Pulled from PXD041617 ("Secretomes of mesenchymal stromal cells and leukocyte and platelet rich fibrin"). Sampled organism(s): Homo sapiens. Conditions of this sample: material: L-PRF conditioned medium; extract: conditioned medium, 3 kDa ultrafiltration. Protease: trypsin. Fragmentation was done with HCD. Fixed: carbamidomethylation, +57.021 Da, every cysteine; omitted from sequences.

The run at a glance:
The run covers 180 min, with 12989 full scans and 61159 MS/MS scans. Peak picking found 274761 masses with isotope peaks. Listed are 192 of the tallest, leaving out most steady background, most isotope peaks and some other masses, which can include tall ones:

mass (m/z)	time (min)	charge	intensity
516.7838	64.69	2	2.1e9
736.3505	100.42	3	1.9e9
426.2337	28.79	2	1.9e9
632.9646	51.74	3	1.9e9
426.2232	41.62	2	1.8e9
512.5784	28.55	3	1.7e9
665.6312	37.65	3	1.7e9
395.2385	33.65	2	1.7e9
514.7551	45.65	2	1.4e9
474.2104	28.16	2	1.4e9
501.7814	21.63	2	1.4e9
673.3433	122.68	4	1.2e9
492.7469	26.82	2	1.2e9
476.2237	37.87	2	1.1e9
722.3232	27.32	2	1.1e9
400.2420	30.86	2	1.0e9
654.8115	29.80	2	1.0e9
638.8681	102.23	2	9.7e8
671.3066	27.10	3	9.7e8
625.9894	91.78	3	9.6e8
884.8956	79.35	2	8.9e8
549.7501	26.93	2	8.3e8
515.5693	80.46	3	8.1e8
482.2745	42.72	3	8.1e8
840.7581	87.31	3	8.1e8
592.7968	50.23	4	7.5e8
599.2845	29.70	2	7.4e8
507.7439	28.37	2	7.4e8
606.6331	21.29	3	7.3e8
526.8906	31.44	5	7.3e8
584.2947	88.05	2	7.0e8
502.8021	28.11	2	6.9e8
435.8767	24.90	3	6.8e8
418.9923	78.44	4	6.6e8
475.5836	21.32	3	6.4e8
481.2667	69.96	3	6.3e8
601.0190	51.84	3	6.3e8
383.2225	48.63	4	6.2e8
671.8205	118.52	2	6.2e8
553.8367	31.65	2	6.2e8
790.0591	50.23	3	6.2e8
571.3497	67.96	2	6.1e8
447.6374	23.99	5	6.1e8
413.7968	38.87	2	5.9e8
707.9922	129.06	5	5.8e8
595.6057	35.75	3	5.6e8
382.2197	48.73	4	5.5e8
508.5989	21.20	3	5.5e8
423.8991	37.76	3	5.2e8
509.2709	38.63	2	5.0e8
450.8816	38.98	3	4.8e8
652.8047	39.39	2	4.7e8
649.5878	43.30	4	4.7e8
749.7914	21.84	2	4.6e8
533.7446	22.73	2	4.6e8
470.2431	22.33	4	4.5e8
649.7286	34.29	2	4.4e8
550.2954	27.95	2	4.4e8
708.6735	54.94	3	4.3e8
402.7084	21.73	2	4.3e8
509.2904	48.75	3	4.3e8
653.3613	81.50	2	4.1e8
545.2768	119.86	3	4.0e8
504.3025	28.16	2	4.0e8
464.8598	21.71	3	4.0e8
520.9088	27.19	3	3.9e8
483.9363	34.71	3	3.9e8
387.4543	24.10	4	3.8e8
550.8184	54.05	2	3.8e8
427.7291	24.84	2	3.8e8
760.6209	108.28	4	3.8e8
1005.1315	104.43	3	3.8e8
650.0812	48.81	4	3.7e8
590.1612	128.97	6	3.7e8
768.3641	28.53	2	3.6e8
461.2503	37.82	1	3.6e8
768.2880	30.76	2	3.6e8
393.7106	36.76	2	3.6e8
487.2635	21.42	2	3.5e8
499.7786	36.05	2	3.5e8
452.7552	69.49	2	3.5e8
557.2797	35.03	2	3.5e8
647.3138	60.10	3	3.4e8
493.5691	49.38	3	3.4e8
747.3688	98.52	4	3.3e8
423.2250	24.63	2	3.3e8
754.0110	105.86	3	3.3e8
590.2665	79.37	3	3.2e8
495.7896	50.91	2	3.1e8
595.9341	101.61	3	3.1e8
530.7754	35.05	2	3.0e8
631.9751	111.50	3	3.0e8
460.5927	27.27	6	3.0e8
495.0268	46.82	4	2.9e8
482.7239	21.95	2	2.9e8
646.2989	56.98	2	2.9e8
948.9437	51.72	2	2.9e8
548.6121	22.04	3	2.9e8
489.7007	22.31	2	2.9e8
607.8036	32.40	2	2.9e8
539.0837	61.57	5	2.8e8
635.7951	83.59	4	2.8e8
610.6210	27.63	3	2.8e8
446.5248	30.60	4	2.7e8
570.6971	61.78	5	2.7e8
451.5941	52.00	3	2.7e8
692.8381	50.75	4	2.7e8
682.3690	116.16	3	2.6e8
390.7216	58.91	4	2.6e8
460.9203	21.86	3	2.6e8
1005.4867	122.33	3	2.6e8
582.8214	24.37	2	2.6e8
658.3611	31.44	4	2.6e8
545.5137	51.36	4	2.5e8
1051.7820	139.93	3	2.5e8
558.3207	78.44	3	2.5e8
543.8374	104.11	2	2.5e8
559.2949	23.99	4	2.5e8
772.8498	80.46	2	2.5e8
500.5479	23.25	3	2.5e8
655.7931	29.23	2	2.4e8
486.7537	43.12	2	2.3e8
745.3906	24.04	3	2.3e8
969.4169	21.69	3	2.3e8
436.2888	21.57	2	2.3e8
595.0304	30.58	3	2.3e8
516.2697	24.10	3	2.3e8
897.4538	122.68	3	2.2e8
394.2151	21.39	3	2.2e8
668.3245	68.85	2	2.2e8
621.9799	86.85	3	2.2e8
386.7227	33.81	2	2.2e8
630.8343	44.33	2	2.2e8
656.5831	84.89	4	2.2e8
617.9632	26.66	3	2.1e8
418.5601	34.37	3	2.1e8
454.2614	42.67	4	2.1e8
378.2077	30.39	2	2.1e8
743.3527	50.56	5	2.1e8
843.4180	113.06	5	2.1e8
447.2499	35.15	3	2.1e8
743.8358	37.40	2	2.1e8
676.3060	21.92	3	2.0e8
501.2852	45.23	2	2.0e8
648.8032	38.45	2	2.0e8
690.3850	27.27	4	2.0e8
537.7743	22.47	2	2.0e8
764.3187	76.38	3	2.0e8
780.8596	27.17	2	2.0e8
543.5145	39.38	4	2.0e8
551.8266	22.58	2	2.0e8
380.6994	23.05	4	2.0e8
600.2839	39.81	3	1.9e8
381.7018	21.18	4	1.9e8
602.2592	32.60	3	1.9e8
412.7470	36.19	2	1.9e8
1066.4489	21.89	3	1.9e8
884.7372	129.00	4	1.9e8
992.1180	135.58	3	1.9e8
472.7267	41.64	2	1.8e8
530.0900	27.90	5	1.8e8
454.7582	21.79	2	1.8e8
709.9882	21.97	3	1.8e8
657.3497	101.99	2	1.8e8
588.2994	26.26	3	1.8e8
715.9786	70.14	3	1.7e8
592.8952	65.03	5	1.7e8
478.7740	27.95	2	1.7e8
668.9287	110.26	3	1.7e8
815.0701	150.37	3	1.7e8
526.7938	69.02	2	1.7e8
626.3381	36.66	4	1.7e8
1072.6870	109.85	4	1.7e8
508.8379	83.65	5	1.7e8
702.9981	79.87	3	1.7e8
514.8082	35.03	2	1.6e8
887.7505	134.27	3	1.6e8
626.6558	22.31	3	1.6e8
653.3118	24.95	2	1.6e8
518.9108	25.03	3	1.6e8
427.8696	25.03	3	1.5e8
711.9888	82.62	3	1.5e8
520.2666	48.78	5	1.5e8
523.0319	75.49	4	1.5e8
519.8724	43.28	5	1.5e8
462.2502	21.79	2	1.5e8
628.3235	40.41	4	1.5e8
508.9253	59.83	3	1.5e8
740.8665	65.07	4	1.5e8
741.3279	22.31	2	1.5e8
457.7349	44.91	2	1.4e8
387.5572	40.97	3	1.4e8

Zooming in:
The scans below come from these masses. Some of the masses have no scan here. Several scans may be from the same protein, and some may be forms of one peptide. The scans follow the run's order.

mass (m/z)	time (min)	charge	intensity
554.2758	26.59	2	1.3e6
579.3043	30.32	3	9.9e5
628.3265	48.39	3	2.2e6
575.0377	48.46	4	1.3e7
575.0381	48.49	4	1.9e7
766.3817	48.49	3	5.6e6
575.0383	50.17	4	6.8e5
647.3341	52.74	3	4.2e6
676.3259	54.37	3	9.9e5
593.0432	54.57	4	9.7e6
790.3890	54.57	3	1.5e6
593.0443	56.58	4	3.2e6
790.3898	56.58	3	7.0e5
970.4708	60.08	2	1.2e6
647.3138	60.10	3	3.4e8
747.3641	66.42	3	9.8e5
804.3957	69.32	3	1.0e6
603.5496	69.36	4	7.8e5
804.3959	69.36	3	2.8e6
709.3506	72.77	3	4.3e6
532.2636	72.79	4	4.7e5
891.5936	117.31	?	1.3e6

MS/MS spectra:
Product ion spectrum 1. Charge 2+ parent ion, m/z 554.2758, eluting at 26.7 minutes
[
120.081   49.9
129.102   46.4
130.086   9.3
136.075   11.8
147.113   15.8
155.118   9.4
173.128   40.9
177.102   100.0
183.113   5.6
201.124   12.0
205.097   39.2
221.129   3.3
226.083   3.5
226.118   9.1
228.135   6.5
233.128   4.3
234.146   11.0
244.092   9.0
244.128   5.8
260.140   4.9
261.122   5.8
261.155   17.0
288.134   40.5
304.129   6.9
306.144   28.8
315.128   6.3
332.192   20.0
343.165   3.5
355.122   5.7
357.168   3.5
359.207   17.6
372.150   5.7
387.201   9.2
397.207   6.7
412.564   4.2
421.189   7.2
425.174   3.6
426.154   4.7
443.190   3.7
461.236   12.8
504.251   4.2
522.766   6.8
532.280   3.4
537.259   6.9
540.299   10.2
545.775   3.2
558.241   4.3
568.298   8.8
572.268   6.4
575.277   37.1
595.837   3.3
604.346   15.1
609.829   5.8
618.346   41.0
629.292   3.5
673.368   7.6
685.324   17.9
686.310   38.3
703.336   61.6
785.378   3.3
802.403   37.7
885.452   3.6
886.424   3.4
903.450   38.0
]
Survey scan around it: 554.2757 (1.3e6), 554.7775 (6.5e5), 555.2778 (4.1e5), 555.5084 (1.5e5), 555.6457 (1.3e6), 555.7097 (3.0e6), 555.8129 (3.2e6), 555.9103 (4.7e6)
Annotation:
y1+ +K 147.113
y2+ +N 261.155
y3+ +A 332.192
y4+ +E 461.236
y5+ +N 575.277
y6+ +Q 703.336
y7+ +V 802.403
y8+ +T 903.450
b2+ +GF 205.097
b3+ +T 306.144
y1-H2O+ 129.102
y1-NH3+ 130.086
y2-NH3+ 244.128
y6-H2O+ 685.324
y6-NH3+ 686.310
y6-H2O++ 343.165
y7-NH3+ 785.378
y8-NH3+ 886.424
b3-H2O+ 288.134
b4-H2O+ 387.201
a2+ 177.102
internal-TV-CO 173.128
internal-TV-H2O 183.113
internal-TV 201.124
internal-NE-H2O 226.083
internal-VQ 228.135
internal-NE 244.092
internal-NEA 315.128
internal-QNE 372.150
internal-QNEA 443.190
imm(F) 120.081
Candidates:
- GFTVQNEANK (confidence 99%)

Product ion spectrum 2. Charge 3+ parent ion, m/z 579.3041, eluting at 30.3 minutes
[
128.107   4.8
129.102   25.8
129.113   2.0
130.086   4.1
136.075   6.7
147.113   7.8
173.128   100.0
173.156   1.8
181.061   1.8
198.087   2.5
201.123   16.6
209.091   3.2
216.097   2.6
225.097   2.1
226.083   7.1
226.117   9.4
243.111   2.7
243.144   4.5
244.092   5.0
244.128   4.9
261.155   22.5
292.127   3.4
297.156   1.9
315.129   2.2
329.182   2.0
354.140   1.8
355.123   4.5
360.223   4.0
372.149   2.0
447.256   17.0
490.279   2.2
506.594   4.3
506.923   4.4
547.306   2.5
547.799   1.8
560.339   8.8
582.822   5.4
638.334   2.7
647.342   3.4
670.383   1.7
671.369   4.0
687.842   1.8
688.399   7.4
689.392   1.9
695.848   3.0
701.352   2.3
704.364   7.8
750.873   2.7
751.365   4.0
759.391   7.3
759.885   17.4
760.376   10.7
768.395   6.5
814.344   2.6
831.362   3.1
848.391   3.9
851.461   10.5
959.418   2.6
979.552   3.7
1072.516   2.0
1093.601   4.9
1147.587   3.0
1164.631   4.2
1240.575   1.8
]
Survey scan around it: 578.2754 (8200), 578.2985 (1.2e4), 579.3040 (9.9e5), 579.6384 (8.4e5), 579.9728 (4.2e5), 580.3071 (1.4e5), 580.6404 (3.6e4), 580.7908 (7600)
Annotation:
y1+ +K 147.113
y2+ +N 261.155
y3+ +V 360.223
y4+ +S 447.256
y5+ +I 560.339
y6+ +Q 688.399
y7+ +Y 851.461
y8+ +K 979.552
y8++ 490.279
y9+ +N 1093.601
y9++ 547.306
y10+ +A 1164.631
y10++ 582.822
y11++ +E 647.342
y12++ +N 704.364
y13++ +Q 768.395
b2+ +TV 201.123
b3+ +Q 329.182
y1-H2O+ 129.102
y1-NH3+ 130.086
y2-H2O+ 243.144
y2-NH3+ 244.128
y6-H2O+ 670.383
y6-NH3+ 671.369
y11-H2O++ 638.334
y12-NH3++ 695.848
y13-H2O++ 759.391
y13-NH3++ 759.885
a2+ 173.128
internal-NE-CO 216.097
internal-NE-H2O 226.083
internal-NE 244.092
internal-YQ 292.127
internal-NEA 315.129
internal-QNE-H2O 354.140
internal-QNE 372.149
imm(Y) 136.075
Candidates:
- TVQNEANKYQISVNK (confidence 99%)

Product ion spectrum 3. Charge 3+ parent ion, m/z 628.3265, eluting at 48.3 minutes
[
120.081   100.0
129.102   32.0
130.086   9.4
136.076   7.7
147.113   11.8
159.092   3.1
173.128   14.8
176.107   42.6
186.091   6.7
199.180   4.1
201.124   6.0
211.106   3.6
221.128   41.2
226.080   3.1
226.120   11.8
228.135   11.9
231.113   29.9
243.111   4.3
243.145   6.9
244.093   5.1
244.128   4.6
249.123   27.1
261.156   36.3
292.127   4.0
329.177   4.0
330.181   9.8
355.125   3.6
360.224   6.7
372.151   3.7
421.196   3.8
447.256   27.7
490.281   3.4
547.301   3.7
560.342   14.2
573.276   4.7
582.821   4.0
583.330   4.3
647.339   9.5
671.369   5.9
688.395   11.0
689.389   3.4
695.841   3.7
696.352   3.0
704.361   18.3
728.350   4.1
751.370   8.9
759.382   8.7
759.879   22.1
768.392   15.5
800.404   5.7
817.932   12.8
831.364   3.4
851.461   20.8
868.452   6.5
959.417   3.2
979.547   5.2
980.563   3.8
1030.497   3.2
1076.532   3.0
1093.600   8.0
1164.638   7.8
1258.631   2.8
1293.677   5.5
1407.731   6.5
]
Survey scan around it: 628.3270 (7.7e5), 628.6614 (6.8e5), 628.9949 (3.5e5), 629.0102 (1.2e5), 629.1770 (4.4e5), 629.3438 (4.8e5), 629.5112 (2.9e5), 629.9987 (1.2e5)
Against scan 2, the neutral mass is about 147.07 Da heavier. Recurring here: scan 2's y8++, y9+, y9++, y10+, y10++, y11++, y12++ and y13++.
Annotation:
y1+ +K 147.113
y2+ +N 261.156
y3+ +V 360.224
y4+ +S 447.256
y5+ +I 560.342
y6+ +Q 688.395
y7+ +Y 851.461
y8+ +K 979.547
y8++ 490.281
y9+ +N 1093.600
y9++ 547.301
y10+ +A 1164.638
y10++ 582.821
y11+ +E 1293.677
y11++ 647.339
y12+ +N 1407.731
y12++ 704.361
y13++ +Q 768.392
y14++ +V 817.932
y15++ +T 868.452
b2+ +FT 249.123
y1-H2O+ 129.102
y1-NH3+ 130.086
y2-H2O+ 243.145
y2-NH3+ 244.128
y6-NH3+ 671.369
y13-H2O++ 759.382
y13-NH3++ 759.879
b2-H2O+ 231.113
b3-H2O+ 330.181
a2+ 221.128
internal-TV-CO 173.128
internal-TV 201.124
internal-NE-H2O 226.080
internal-VQ 228.135
internal-QN 243.111
internal-NE 244.093
internal-YQ 292.127
internal-QNE 372.151
imm(F) 120.081
imm(Y) 136.076
Candidates:
- FTVQNEANKYQISVNK (confidence 99%)

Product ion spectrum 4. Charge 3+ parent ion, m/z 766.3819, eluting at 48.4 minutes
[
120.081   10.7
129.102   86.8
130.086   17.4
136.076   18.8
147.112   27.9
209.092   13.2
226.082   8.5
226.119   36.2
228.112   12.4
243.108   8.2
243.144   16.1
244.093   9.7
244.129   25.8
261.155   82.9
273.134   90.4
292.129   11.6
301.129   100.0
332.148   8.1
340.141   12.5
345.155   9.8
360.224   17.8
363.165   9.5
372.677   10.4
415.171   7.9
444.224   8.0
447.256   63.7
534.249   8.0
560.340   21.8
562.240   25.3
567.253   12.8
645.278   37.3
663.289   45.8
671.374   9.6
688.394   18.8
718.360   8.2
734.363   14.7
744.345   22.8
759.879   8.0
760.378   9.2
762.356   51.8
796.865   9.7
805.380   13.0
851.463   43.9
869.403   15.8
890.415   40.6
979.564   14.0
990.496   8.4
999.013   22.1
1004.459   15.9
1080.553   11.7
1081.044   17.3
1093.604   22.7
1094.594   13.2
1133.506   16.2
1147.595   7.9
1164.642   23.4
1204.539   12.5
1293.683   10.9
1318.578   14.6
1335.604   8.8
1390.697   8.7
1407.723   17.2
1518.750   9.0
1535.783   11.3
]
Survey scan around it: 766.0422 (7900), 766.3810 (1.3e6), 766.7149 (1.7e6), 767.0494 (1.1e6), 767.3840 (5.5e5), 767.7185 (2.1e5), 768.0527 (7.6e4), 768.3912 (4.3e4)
Compared with scan 3, this peptide measures about 414.17 Da heavier. Recurring here: scan 3's y5+, y6+, y7+, y8+, y9+, y10+, y11+ and y12+. Shifted by that mass: that scan's b2+ to 663.289 (b6+ here).
Annotation:
y1+ +K 147.112
y2+ +N 261.155
y3+ +V 360.224
y4+ +S 447.256
y5+ +I 560.340
y6+ +Q 688.394
y7+ +Y 851.463
y8+ +K 979.564
y9+ +N 1093.604
y10+ +A 1164.642
y11+ +E 1293.683
y12+ +N 1407.723
y13+ +Q 1535.783
y18++ 999.013
y19++ +Y 1080.553
b2+ +HY 301.129
b4+ +GG 415.171
b5+ +F 562.240
b6+ +T 663.289
b6++ 332.148
b7+ +V 762.356
b8+ +Q 890.415
b9+ +N 1004.459
b10+ +E 1133.506
b10++ 567.253
b11+ +A 1204.539
b12+ +N 1318.578
b14++ +KY 805.380
b15++ +Q 869.403
y1-H2O+ 129.102
y1-NH3+ 130.086
y2-H2O+ 243.144
y2-NH3+ 244.129
y6-NH3+ 671.374
y12-NH3+ 1390.697
y13-NH3+ 1518.750
y13-NH3++ 759.879
y18-NH3++ 990.496
b3-H2O+ 340.141
b6-H2O+ 645.278
b7-H2O+ 744.345
b7-H2O++ 372.677
b14-NH3++ 796.865
a2+ 273.134
a5+ 534.249
a7+ 734.363
precursor-H2O+++ 760.378
internal-NE-H2O 226.082
internal-QN 243.108
internal-NE 244.093
internal-YQ 292.129
internal-GGFT 363.165
imm(F) 120.081
imm(Y) 136.076
Candidates:
- HYGGFTVQNEANKYQISVNK (confidence 99%)

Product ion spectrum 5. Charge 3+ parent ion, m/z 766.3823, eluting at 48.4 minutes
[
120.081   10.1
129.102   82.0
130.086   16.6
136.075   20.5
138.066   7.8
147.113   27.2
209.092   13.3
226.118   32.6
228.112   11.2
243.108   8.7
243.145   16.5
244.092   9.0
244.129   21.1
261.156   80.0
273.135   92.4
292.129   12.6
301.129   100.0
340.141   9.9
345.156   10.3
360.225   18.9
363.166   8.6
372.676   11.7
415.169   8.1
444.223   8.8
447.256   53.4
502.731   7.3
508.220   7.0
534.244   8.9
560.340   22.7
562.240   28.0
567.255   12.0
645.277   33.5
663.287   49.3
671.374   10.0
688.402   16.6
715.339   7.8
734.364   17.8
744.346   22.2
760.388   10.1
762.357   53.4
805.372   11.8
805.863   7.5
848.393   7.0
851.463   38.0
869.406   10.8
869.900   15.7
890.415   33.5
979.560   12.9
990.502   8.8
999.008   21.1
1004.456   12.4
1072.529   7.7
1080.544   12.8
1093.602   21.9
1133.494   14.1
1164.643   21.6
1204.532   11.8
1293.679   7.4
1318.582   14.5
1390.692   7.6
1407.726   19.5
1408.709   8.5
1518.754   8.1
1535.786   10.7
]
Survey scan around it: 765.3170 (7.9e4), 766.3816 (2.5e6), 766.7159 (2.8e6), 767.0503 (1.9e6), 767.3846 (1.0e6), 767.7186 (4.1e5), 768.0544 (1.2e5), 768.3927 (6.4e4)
The same precursor as scan 4 and at about the same time. Shared peaks include scan 4's y8+, y9+, y10+, y11+, y12+, y13+, y18++ and y19++.
Annotation:
y1+ +K 147.113
y2+ +N 261.156
y3+ +V 360.225
y4+ +S 447.256
y5+ +I 560.340
y6+ +Q 688.402
y7+ +Y 851.463
y8+ +K 979.560
y9+ +N 1093.602
y10+ +A 1164.643
y11+ +E 1293.679
y12+ +N 1407.726
y13+ +Q 1535.786
y18++ 999.008
y19++ +Y 1080.544
b2+ +HY 301.129
b4+ +GG 415.169
b5+ +F 562.240
b6+ +T 663.287
b7+ +V 762.357
b8+ +Q 890.415
b9+ +N 1004.456
b9++ 502.731
b10+ +E 1133.494
b10++ 567.255
b11+ +A 1204.532
b12+ +N 1318.582
b14++ +KY 805.372
b15++ +Q 869.406
y1-H2O+ 129.102
y1-NH3+ 130.086
y2-H2O+ 243.145
y2-NH3+ 244.129
y6-NH3+ 671.374
y12-NH3+ 1390.692
y13-NH3+ 1518.754
y18-NH3++ 990.502
b3-H2O+ 340.141
b6-H2O+ 645.277
b7-H2O+ 744.346
b7-H2O++ 372.676
a2+ 273.135
a5+ 534.244
a7+ 734.364
precursor-H2O+++ 760.388
internal-QN 243.108
internal-NE 244.092
internal-YQ 292.129
internal-GGFT 363.166
imm(F) 120.081
imm(Y) 136.075
b15++ iso1 869.900
Candidates:
- HYGGFTVQNEANKYQISVNK (confidence 99%)

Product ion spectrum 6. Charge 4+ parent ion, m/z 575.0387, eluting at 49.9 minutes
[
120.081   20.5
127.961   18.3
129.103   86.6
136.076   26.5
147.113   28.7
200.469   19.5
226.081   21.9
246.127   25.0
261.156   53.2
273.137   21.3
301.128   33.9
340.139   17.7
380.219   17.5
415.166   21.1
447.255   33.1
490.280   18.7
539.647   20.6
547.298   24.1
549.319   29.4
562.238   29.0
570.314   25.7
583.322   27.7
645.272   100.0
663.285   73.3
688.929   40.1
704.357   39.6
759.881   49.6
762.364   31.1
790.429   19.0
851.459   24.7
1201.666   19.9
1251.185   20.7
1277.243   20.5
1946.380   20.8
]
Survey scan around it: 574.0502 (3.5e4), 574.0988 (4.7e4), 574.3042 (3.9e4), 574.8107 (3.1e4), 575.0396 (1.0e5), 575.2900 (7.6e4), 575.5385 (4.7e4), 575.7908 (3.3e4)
Same neutral mass as scan 5, in a different charge state, but 2 min later. The peaks in common include that scan's b4+, b5+, b6+, b7+, y1+, y2+, y4+ and y7+.
Annotation:
y1+ +K 147.113
y2+ +N 261.156
y4+ +SV 447.255
y7+ +YQI 851.459
y8++ +K 490.280
y9++ +N 547.298
y12++ +NEA 704.357
b2+ +HY 301.128
b4+ +GG 415.166
b5+ +F 562.238
b6+ +T 663.285
b7+ +V 762.364
y1-H2O+ 129.103
y13-NH3++ 759.881
b3-H2O+ 340.139
b6-H2O+ 645.272
a2+ 273.137
imm(F) 120.081
imm(Y) 136.076
Candidates:
- HYGGFTVQNEANKYQISVNK (confidence 99%)

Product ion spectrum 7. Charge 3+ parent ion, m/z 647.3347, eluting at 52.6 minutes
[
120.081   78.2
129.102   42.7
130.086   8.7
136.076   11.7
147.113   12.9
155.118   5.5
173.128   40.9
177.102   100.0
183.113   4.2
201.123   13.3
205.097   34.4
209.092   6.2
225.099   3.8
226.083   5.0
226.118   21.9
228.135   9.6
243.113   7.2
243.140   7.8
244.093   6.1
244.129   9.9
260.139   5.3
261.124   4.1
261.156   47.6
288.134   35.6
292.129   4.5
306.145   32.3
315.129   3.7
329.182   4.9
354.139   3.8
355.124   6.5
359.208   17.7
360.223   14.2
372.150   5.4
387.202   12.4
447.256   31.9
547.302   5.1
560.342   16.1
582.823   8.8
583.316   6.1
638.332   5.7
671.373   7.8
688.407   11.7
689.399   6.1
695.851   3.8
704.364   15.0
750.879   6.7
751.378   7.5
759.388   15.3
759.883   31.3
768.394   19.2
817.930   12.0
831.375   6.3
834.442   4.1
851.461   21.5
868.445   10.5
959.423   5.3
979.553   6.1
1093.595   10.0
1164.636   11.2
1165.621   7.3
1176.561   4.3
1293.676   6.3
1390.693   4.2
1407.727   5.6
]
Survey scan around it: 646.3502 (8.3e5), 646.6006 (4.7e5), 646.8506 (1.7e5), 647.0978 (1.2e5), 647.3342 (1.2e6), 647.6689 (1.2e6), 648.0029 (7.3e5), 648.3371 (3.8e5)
Compared with scan 3, this peptide measures about 57.02 Da heavier. Shared peaks include that scan's y10+, y10++, y11+, y12+, y12++, y13++, y14++ and y15++. Shifted by that mass: scan 3's b2+ to 306.145 (b3+ here).
Annotation:
y1+ +K 147.113
y2+ +N 261.156
y3+ +V 360.223
y4+ +S 447.256
y5+ +I 560.342
y7+ +YQ 851.461
y8+ +K 979.553
y9+ +N 1093.595
y9++ 547.302
y10+ +A 1164.636
y10++ 582.823
y11+ +E 1293.676
y12+ +N 1407.727
y12++ 704.364
y13++ +Q 768.394
y14++ +V 817.930
y15++ +T 868.445
b2+ +GF 205.097
b3+ +T 306.145
y1-H2O+ 129.102
y1-NH3+ 130.086
y2-NH3+ 244.129
y6-NH3+ 671.373
y7-NH3+ 834.442
y11-H2O++ 638.332
y12-NH3+ 1390.693
y12-NH3++ 695.851
y13-H2O++ 759.388
y13-NH3++ 759.883
b3-H2O+ 288.134
b4-H2O+ 387.202
a2+ 177.102
internal-TV-CO 173.128
internal-TV-H2O 183.113
internal-TV 201.123
internal-NE-H2O 226.083
internal-VQ 228.135
internal-NE 244.093
internal-YQ 292.129
internal-NEA 315.129
internal-TVQ 329.182
internal-QNE-H2O 354.139
internal-QNE 372.150
imm(F) 120.081
imm(Y) 136.076
Candidates:
- GFTVQNEANKYQISVNK (confidence 99%)

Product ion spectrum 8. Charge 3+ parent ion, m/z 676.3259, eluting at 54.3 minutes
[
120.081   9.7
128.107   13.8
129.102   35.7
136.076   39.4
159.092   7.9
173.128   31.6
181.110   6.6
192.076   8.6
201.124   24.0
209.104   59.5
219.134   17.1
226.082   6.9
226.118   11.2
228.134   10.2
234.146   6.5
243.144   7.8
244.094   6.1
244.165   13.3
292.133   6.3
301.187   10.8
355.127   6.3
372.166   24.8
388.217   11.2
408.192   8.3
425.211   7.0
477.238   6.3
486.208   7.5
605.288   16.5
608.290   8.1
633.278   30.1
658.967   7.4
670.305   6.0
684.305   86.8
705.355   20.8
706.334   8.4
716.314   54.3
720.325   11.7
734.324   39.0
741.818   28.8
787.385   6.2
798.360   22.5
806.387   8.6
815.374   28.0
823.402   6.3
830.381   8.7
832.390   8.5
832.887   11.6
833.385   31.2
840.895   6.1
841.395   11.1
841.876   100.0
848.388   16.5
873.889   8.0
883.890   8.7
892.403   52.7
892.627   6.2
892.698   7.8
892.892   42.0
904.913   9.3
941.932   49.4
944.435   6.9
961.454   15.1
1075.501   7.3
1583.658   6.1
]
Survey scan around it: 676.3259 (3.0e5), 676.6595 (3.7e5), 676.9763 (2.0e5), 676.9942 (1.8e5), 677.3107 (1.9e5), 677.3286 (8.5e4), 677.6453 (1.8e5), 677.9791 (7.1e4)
Annotation:
y2+ +IS 219.134
b2+ +AH 209.104
b3+ +Y 372.166
b5+ +GG 486.208
b6+ +F 633.278
b7+ +T 734.324
b8+ +V 833.385
b9+ +Q 961.454
b10+ +N 1075.501
b15++ 840.895
b16++ +Q 904.913
y2-H2O+ 201.124
b7-H2O+ 716.314
b8-H2O+ 815.374
b8-H2O++ 408.192
b9-NH3+ 944.435
b15-NH3++ 832.390
a2+ 181.110
a7+ 706.334
imm(F) 120.081
imm(Y) 136.076
b15-NH3++ iso1 832.887
b15++ iso1 841.395
Candidates:
- AHYGGFTVQNEANKYQIS (confidence 99%)

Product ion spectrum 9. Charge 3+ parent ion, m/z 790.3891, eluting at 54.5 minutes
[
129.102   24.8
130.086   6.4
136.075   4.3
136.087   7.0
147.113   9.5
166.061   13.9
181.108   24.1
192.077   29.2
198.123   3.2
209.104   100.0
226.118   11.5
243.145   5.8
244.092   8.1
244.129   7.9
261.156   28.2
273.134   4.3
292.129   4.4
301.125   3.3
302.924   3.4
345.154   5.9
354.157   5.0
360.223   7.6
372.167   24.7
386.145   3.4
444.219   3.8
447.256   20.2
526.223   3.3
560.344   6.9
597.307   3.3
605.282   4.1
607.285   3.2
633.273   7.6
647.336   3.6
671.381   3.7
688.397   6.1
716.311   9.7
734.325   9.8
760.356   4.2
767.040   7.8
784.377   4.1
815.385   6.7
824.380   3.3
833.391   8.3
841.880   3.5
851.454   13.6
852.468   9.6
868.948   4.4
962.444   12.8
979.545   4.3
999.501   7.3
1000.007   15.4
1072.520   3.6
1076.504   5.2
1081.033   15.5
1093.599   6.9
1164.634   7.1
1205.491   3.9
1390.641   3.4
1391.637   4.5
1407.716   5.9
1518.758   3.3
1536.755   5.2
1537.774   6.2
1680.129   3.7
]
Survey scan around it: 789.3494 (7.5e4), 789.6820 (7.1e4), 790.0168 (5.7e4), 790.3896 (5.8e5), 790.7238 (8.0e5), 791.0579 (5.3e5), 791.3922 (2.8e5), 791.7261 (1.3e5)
Relative to scan 6, this peptide measures about 72.02 Da heavier. The peaks in common include that scan's y1+, y2+, y4+ and y7+.
Annotation:
y1+ +K 147.113
y2+ +N 261.156
y3+ +V 360.223
y4+ +S 447.256
y5+ +I 560.344
y6+ +Q 688.397
y7+ +Y 851.454
y8+ +K 979.545
y9+ +N 1093.599
y10+ +A 1164.634
y11++ +E 647.336
y12+ +N 1407.716
y13+ +Q[+0.9840] 1536.755
y15++ +TV 868.948
y18++ +GGF 999.501
y19++ +Y 1081.033
b2+ +AH 209.104
b3+ +Y 372.167
b6+ +GGF 633.273
b7+ +T 734.325
b8+ +V 833.391
b9+ +Q[+0.9840] 962.444
y1-H2O+ 129.102
y1-NH3+ 130.086
y2-H2O+ 243.145
y2-NH3+ 244.129
y6-NH3+ 671.381
y13-H2O+ 1518.758
y19-NH3++ 1072.520
b3-H2O+ 354.157
b7-H2O+ 716.311
b8-H2O+ 815.385
a2+ 181.108
a6+ 605.282
precursor-H2O+++ 784.377
internal-Q[+0.9840]N 244.092
internal-YQ 292.129
imm(Y) 136.075
y18++ iso1 1000.007
Candidates:
- AHYGGFTVQ[+0.9840]NEANKYQISVNK (confidence 95%)
- AHYGGFTVQN[+0.9840]EANKYQISVNK (confidence 5%)

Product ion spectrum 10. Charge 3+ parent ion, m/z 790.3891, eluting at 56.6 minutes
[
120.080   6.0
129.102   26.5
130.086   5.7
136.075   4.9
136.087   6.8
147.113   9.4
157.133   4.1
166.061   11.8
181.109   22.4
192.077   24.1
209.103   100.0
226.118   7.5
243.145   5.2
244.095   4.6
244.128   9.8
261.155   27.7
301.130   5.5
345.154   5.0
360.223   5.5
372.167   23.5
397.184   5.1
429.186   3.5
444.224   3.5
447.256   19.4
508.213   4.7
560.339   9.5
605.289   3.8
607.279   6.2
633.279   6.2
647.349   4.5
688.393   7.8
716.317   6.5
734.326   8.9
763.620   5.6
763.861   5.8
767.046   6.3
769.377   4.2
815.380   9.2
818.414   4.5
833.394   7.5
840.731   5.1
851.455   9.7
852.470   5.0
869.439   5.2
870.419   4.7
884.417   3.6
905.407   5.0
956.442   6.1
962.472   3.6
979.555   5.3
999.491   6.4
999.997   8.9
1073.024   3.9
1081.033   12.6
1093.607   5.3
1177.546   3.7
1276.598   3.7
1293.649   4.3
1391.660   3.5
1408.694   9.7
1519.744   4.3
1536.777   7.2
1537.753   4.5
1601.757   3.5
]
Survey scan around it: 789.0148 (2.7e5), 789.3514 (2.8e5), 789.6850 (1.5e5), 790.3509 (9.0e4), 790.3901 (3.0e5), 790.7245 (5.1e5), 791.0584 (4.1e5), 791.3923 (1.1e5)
Same precursor as scan 9, but 2 min later. A modification may sit on another residue here, which would move the fragments between the two sites. Recurring here: that scan's y6+, y7+, y8+, y9+, y11++, y13+, y18++ and y19++.
Annotation:
y1+ +K 147.113
y2+ +N 261.155
y3+ +V 360.223
y4+ +S 447.256
y5+ +I 560.339
y6+ +Q 688.393
y7+ +Y 851.455
y8+ +K 979.555
y9+ +N 1093.607
y11++ +EA 647.349
y12+ +N[+0.9840] 1408.694
y13+ +Q 1536.777
y14++ +V 818.414
y18++ 999.491
y19++ +Y 1081.033
b2+ +AH 209.103
b3+ +Y 372.167
b4+ +G 429.186
b6+ +GF 633.279
b7+ +T 734.326
b8+ +V 833.394
b16++ 905.407
y1-H2O+ 129.102
y1-NH3+ 130.086
y2-H2O+ 243.145
y2-NH3+ 244.128
y12-NH3+ 1391.660
y13-NH3+ 1519.744
y17-NH3++ 962.472
b7-H2O+ 716.317
b8-H2O+ 815.380
a2+ 181.109
internal-QN[+0.9840] 244.095
internal-HY 301.130
imm(F) 120.080
imm(Y) 136.075
y18++ iso1 999.997
Candidates:
- AHYGGFTVQN[+0.9840]EANKYQISVNK (confidence 85%)
- AHYGGFTVQNEAN[+0.9840]KYQISVNK (confidence 5%)

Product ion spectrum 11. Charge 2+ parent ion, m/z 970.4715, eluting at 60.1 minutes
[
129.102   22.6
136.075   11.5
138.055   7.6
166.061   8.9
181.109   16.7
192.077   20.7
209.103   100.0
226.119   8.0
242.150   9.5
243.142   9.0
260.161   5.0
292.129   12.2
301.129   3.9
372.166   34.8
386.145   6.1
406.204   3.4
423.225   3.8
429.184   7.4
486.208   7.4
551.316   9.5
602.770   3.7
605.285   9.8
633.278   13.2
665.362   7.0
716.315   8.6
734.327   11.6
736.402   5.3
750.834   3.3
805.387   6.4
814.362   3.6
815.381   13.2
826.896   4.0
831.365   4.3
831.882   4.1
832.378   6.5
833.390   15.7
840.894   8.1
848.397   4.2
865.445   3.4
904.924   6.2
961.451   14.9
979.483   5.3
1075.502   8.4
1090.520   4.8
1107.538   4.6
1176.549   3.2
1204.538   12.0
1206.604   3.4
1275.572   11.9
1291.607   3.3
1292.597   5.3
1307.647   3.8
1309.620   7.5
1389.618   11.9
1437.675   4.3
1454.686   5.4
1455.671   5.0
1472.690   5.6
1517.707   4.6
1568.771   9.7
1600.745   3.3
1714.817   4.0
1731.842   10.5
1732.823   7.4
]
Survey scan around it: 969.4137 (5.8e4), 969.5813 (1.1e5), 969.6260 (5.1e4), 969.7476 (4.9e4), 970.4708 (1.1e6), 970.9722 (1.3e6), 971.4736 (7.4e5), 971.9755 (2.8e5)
Compared with scan 8, this peptide measures about 87.03 Da lighter. Recurring here: that scan's b5+, b6+, b7+, b8+, b9+, b10+, b15++ and b16++.
Annotation:
y2+ +QI 260.161
y3+ +Y 423.225
y4+ +K 551.316
y5+ +N 665.362
y6+ +A 736.402
y7+ +E 865.445
y8+ +N 979.483
y9+ +Q 1107.538
y10+ +V 1206.604
y11+ +T 1307.647
y14+ +GGF 1568.771
y15+ +Y 1731.842
b2+ +AH 209.103
b3+ +Y 372.166
b4+ +G 429.184
b5+ +G 486.208
b6+ +F 633.278
b7+ +T 734.327
b8+ +V 833.390
b9+ +Q 961.451
b10+ +N 1075.502
b11+ +E 1204.538
b11++ 602.770
b12+ +A 1275.572
b13+ +N 1389.618
b14+ +K 1517.707
b15++ +Y 840.894
b16++ +Q 904.924
y2-H2O+ 242.150
y3-NH3+ 406.204
y9-NH3+ 1090.520
y12-NH3+ 1437.675
y15-NH3+ 1714.817
b7-H2O+ 716.315
b8-H2O+ 815.381
b14-NH3++ 750.834
b15-H2O++ 831.882
b15-NH3++ 832.378
a2+ 181.109
a6+ 605.285
a11+ 1176.549
internal-YQ 292.129
internal-HY 301.129
imm(Y) 136.075
Candidates:
- AHYGGFTVQNEANKYQI (confidence 99%)

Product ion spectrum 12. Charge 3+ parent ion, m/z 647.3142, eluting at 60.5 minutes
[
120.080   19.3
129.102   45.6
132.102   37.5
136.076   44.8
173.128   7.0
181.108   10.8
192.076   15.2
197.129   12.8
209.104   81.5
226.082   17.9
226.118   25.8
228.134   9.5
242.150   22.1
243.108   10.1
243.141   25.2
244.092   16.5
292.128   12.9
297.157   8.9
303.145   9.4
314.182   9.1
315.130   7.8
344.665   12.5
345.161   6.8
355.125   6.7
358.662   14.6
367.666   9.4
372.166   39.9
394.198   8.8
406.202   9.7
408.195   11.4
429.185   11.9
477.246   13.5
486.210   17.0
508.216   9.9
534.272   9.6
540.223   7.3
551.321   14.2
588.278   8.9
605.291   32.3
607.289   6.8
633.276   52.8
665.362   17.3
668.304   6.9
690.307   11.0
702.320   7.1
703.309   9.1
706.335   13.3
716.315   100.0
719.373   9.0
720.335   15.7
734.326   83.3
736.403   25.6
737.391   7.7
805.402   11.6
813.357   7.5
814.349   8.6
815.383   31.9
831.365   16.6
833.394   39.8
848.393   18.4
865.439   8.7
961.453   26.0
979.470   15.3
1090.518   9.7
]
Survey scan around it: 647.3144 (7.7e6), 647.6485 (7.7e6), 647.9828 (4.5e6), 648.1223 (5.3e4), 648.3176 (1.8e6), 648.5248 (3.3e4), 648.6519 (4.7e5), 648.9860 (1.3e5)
The same neutral mass as scan 11, in a different charge state and at about the same time. The peaks in common include scan 11's b6+, b7+, b8+, b9+, y4+, y5+, y6+ and y7+.
Annotation:
y1+ +I 132.102
y4+ +KYQ 551.321
y5+ +N 665.362
y6+ +A 736.403
y7+ +E 865.439
b2+ +AH 209.104
b3+ +Y 372.166
b4+ +G 429.185
b5+ +G 486.210
b6+ +F 633.276
b7+ +T 734.326
b7++ 367.666
b8+ +V 833.394
b9+ +Q 961.453
y2-H2O+ 242.150
y3-NH3+ 406.202
y6-NH3+ 719.373
y9-NH3+ 1090.518
b7-H2O+ 716.315
b7-H2O++ 358.662
b8-H2O+ 815.383
b8-H2O++ 408.195
a2+ 181.108
a7+ 706.335
a8+ 805.402
internal-NE-H2O 226.082
internal-VQ 228.134
internal-QN 243.108
internal-NE 244.092
internal-YQ 292.128
internal-ANK 314.182
internal-NEA 315.130
internal-ANKY 477.246
imm(F) 120.080
imm(Y) 136.076
Candidates:
- AHYGGFTVQNEANKYQI (confidence 99%)

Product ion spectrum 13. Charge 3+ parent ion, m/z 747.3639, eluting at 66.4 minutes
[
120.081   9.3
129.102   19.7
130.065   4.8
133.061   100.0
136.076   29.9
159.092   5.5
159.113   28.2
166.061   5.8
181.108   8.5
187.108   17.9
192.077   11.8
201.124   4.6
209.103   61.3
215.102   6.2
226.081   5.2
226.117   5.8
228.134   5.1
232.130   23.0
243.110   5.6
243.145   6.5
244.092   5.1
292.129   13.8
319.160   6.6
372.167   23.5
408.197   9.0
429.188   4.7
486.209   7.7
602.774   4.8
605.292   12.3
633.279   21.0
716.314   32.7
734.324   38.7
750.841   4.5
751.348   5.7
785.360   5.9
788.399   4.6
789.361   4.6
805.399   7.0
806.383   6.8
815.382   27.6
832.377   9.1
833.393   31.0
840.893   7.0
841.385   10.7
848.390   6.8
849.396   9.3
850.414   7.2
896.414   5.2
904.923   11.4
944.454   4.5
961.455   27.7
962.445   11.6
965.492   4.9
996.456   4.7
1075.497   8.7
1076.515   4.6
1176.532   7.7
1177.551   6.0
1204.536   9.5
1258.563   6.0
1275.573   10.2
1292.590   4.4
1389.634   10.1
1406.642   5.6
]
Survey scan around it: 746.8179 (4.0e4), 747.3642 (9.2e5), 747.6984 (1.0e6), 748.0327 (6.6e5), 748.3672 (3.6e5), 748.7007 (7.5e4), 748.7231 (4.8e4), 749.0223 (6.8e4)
Compared with scan 8, the neutral mass is about 213.11 Da heavier. The peaks in common include scan 8's b5+, b6+, b7+, b8+, b9+, b10+, b15++ and b16++.
Annotation:
y1+ +N 133.061
y2+ +V 232.130
y3+ +S 319.160
b2+ +AH 209.103
b3+ +Y 372.167
b4+ +G 429.188
b5+ +G 486.209
b6+ +F 633.279
b7+ +T 734.324
b8+ +V 833.393
b9+ +Q 961.455
b10+ +N 1075.497
b11+ +E 1204.536
b11++ 602.774
b12+ +A 1275.573
b15++ +NKY 840.893
b16++ +Q 904.923
y2-NH3+ 215.102
y19-NH3++ 1076.515
b7-H2O+ 716.314
b8-H2O+ 815.382
b8-H2O++ 408.197
b14-NH3++ 750.841
b15-NH3++ 832.377
b16-NH3++ 896.414
b18-NH3++ 996.456
a2+ 181.108
a8+ 805.399
internal-SV-CO 159.113
internal-SV 187.108
internal-TV 201.124
internal-NE-H2O 226.081
internal-VQ 228.134
internal-QN 243.110
internal-NK 243.145
internal-NE 244.092
internal-YQ 292.129
imm(F) 120.081
imm(Y) 136.076
b14-NH3++ iso1 751.348
Candidates:
- AHYGGFTVQNEANKYQISVN (confidence 99%)

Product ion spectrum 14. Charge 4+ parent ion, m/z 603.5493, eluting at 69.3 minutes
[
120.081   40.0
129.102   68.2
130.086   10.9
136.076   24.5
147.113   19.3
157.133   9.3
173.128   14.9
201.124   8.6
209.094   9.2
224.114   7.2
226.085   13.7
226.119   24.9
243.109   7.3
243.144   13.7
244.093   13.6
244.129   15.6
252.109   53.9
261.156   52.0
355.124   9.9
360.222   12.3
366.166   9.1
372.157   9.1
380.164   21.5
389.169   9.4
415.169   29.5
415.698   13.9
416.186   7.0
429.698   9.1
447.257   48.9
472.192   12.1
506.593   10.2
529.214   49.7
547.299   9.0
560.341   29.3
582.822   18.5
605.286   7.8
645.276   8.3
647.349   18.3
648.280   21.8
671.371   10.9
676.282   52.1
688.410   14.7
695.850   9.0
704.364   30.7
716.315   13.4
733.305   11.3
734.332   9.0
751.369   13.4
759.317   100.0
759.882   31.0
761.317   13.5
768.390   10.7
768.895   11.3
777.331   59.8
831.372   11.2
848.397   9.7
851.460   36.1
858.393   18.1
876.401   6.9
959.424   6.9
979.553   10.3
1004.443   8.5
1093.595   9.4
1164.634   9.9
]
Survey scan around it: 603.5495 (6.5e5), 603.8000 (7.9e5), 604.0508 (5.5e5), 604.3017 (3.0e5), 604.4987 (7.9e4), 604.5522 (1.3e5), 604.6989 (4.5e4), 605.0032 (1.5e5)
Relative to scan 9, this peptide measures about 42.02 Da heavier. Recurring here: that scan's y3+, y4+, y5+, y7+, y8+, y9+, y10+ and y11++.
Annotation:
y1+ +K 147.113
y2+ +N 261.156
y3+ +V 360.222
y4+ +S 447.257
y5+ +I 560.341
y7+ +YQ 851.460
y8+ +K 979.553
y9+ +N 1093.595
y9++ 547.299
y10+ +A 1164.634
y10++ 582.822
y11++ +E 647.349
y12++ +N 704.364
y13++ +Q 768.390
b2+ +[+43.0058]-AH 252.109
b3+ +Y 415.169
b4+ +G 472.192
b5+ +G 529.214
b6+ +F 676.282
b7+ +T 777.331
b7++ 389.169
b8+ +V 876.401
b9+ +Q 1004.443
y1-H2O+ 129.102
y1-NH3+ 130.086
y2-H2O+ 243.144
y2-NH3+ 244.129
y6-NH3+ 671.371
y12-NH3++ 695.850
y13-NH3++ 759.882
b7-H2O+ 759.317
b7-H2O++ 380.164
b8-H2O+ 858.393
b8-H2O++ 429.698
a2+ 224.114
internal-TV-CO 173.128
internal-TV 201.124
internal-QN 243.109
internal-NE 244.093
imm(F) 120.081
imm(Y) 136.076
y13++ iso1 768.895
Candidates:
- [+43.0058]-AHYGGFTVQNEANKYQISVNK (confidence 90%)

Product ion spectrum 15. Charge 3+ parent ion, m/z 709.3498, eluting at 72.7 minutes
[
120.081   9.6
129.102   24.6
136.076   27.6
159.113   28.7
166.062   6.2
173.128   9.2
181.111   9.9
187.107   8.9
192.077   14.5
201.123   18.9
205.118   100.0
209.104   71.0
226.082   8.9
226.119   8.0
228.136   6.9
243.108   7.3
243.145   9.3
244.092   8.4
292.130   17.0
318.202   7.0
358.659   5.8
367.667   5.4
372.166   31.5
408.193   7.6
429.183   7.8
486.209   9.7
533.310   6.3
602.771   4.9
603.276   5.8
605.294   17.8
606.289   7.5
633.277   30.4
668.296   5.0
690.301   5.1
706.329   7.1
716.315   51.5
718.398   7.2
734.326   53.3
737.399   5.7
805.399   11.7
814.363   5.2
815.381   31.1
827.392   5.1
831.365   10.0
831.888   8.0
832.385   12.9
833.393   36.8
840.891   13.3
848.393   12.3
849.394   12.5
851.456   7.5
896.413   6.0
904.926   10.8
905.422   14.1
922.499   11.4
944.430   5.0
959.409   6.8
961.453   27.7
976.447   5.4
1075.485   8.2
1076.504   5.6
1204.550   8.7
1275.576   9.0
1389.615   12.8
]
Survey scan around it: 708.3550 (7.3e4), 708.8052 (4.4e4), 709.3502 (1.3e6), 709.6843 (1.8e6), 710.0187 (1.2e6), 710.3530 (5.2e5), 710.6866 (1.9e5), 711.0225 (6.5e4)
Relative to scan 8, this peptide measures about 99.07 Da heavier. The peaks in common include scan 8's b5+, b6+, b7+, b8+, b9+, b10+, b15++ and b16++. Moved by the same mass: scan 8's y2+ to 318.202 (y3+ here).
Annotation:
y2+ +SV 205.118
y3+ +I 318.202
y7+ 851.456
y8+ +A 922.499
b2+ +AH 209.104
b3+ +Y 372.166
b4+ +G 429.183
b5+ +G 486.209
b6+ +F 633.277
b7+ +T 734.326
b7++ 367.667
b8+ +V 833.393
b9+ +Q 961.453
b10+ +N 1075.485
b11+ +E 1204.550
b11++ 602.771
b12+ +A 1275.576
b13+ +N 1389.615
b15++ +KY 840.891
b16++ +Q 904.926
y2-H2O+ 187.107
b7-H2O+ 716.315
b7-H2O++ 358.659
b8-H2O+ 815.381
b8-H2O++ 408.193
b9-NH3+ 944.430
b15-H2O++ 831.888
b15-NH3++ 832.385
b16-NH3++ 896.413
a2+ 181.111
a7+ 706.329
a8+ 805.399
internal-TV-CO 173.128
internal-TV 201.123
internal-NE-H2O 226.082
internal-VQ 228.136
internal-QN 243.108
internal-NK 243.145
internal-NE 244.092
internal-YQ 292.130
internal-KYQI 533.310
imm(F) 120.081
imm(Y) 136.076
b11++ iso1 603.276
b16++ iso1 905.422
Candidates:
- AHYGGFTVQNEANKYQISV (confidence 99%)

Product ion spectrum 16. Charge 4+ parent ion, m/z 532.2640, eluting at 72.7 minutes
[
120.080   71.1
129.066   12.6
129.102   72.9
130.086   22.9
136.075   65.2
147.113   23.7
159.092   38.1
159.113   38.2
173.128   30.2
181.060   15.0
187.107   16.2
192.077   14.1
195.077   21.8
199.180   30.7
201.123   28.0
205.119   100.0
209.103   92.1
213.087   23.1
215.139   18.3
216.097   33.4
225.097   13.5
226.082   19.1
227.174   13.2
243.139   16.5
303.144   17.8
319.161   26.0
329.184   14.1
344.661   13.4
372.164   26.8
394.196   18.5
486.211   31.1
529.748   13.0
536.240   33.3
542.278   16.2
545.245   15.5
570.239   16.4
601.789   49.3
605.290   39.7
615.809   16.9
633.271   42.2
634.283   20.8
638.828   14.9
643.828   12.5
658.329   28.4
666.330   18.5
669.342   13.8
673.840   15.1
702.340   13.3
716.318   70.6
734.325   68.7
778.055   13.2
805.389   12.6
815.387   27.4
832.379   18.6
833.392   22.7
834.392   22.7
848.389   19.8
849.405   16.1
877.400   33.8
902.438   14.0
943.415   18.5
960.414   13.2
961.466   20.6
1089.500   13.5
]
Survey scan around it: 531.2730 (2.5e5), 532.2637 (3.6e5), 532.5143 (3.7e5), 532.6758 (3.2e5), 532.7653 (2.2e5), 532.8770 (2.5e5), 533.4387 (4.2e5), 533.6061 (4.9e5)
Same neutral mass as scan 15, in a different charge state and at about the same time. Shared peaks include that scan's b2+, b3+, b5+, b6+, b7+, b8+, b9+ and y2+.
Annotation:
y2+ +SV 205.119
b2+ +AH 209.103
b3+ +Y 372.164
b5+ +GG 486.211
b6+ +F 633.271
b7+ +T 734.325
b8+ +V 833.392
b9+ +Q 961.466
y2-H2O+ 187.107
b7-H2O+ 716.318
b8-H2O+ 815.387
b10-NH3++ 529.748
b15-NH3++ 832.379
internal-TVQ 329.184
imm(F) 120.080
imm(Y) 136.075
b8+ iso1 834.392
Candidates:
- AHYGGFTVQNEANKYQISV (confidence 90%)

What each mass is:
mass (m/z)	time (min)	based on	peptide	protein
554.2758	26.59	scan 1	GFTVQNEANK	FGB
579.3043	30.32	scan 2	TVQNEANKYQISVNK	FGB
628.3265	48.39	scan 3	FTVQNEANKYQISVNK	FGB
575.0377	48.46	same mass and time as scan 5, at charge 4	HYGGFTVQNEANKYQISVNK	FGB
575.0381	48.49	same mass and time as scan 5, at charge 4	HYGGFTVQNEANKYQISVNK	FGB
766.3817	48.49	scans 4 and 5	HYGGFTVQNEANKYQISVNK	FGB
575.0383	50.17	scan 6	HYGGFTVQNEANKYQISVNK	FGB
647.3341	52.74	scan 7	GFTVQNEANKYQISVNK	FGB
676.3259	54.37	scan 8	AHYGGFTVQNEANKYQIS	FGB
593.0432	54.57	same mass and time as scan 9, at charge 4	AHYGGFTVQ[+0.9840]NEANKYQISVNK (site uncertain)	FGB
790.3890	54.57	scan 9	AHYGGFTVQ[+0.9840]NEANKYQISVNK (site uncertain)	FGB
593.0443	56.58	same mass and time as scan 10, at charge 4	AHYGGFTVQN[+0.9840]EANKYQISVNK (site uncertain)	FGB
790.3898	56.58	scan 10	AHYGGFTVQN[+0.9840]EANKYQISVNK (site uncertain)	FGB
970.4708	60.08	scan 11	AHYGGFTVQNEANKYQI	FGB
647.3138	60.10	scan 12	AHYGGFTVQNEANKYQI	FGB
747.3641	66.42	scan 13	AHYGGFTVQNEANKYQISVN	FGB
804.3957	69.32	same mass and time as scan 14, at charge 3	[+43.0058]-AHYGGFTVQNEANKYQISVNK	FGB
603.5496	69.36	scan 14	[+43.0058]-AHYGGFTVQNEANKYQISVNK	FGB
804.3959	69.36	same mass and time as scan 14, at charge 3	[+43.0058]-AHYGGFTVQNEANKYQISVNK	FGB
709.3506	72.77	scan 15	AHYGGFTVQNEANKYQISV	FGB
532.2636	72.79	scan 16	AHYGGFTVQNEANKYQISV	FGB
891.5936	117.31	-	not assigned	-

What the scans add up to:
- Scans 1, 2, 3, 4, 5, 6, 7, 8, 9, 10, 11, 12, 13, 14, 15 and 16: 10 peptides of Fibrinogen beta chain (FGB, P02675). These scans cover residues 354-374 of its 491 residues.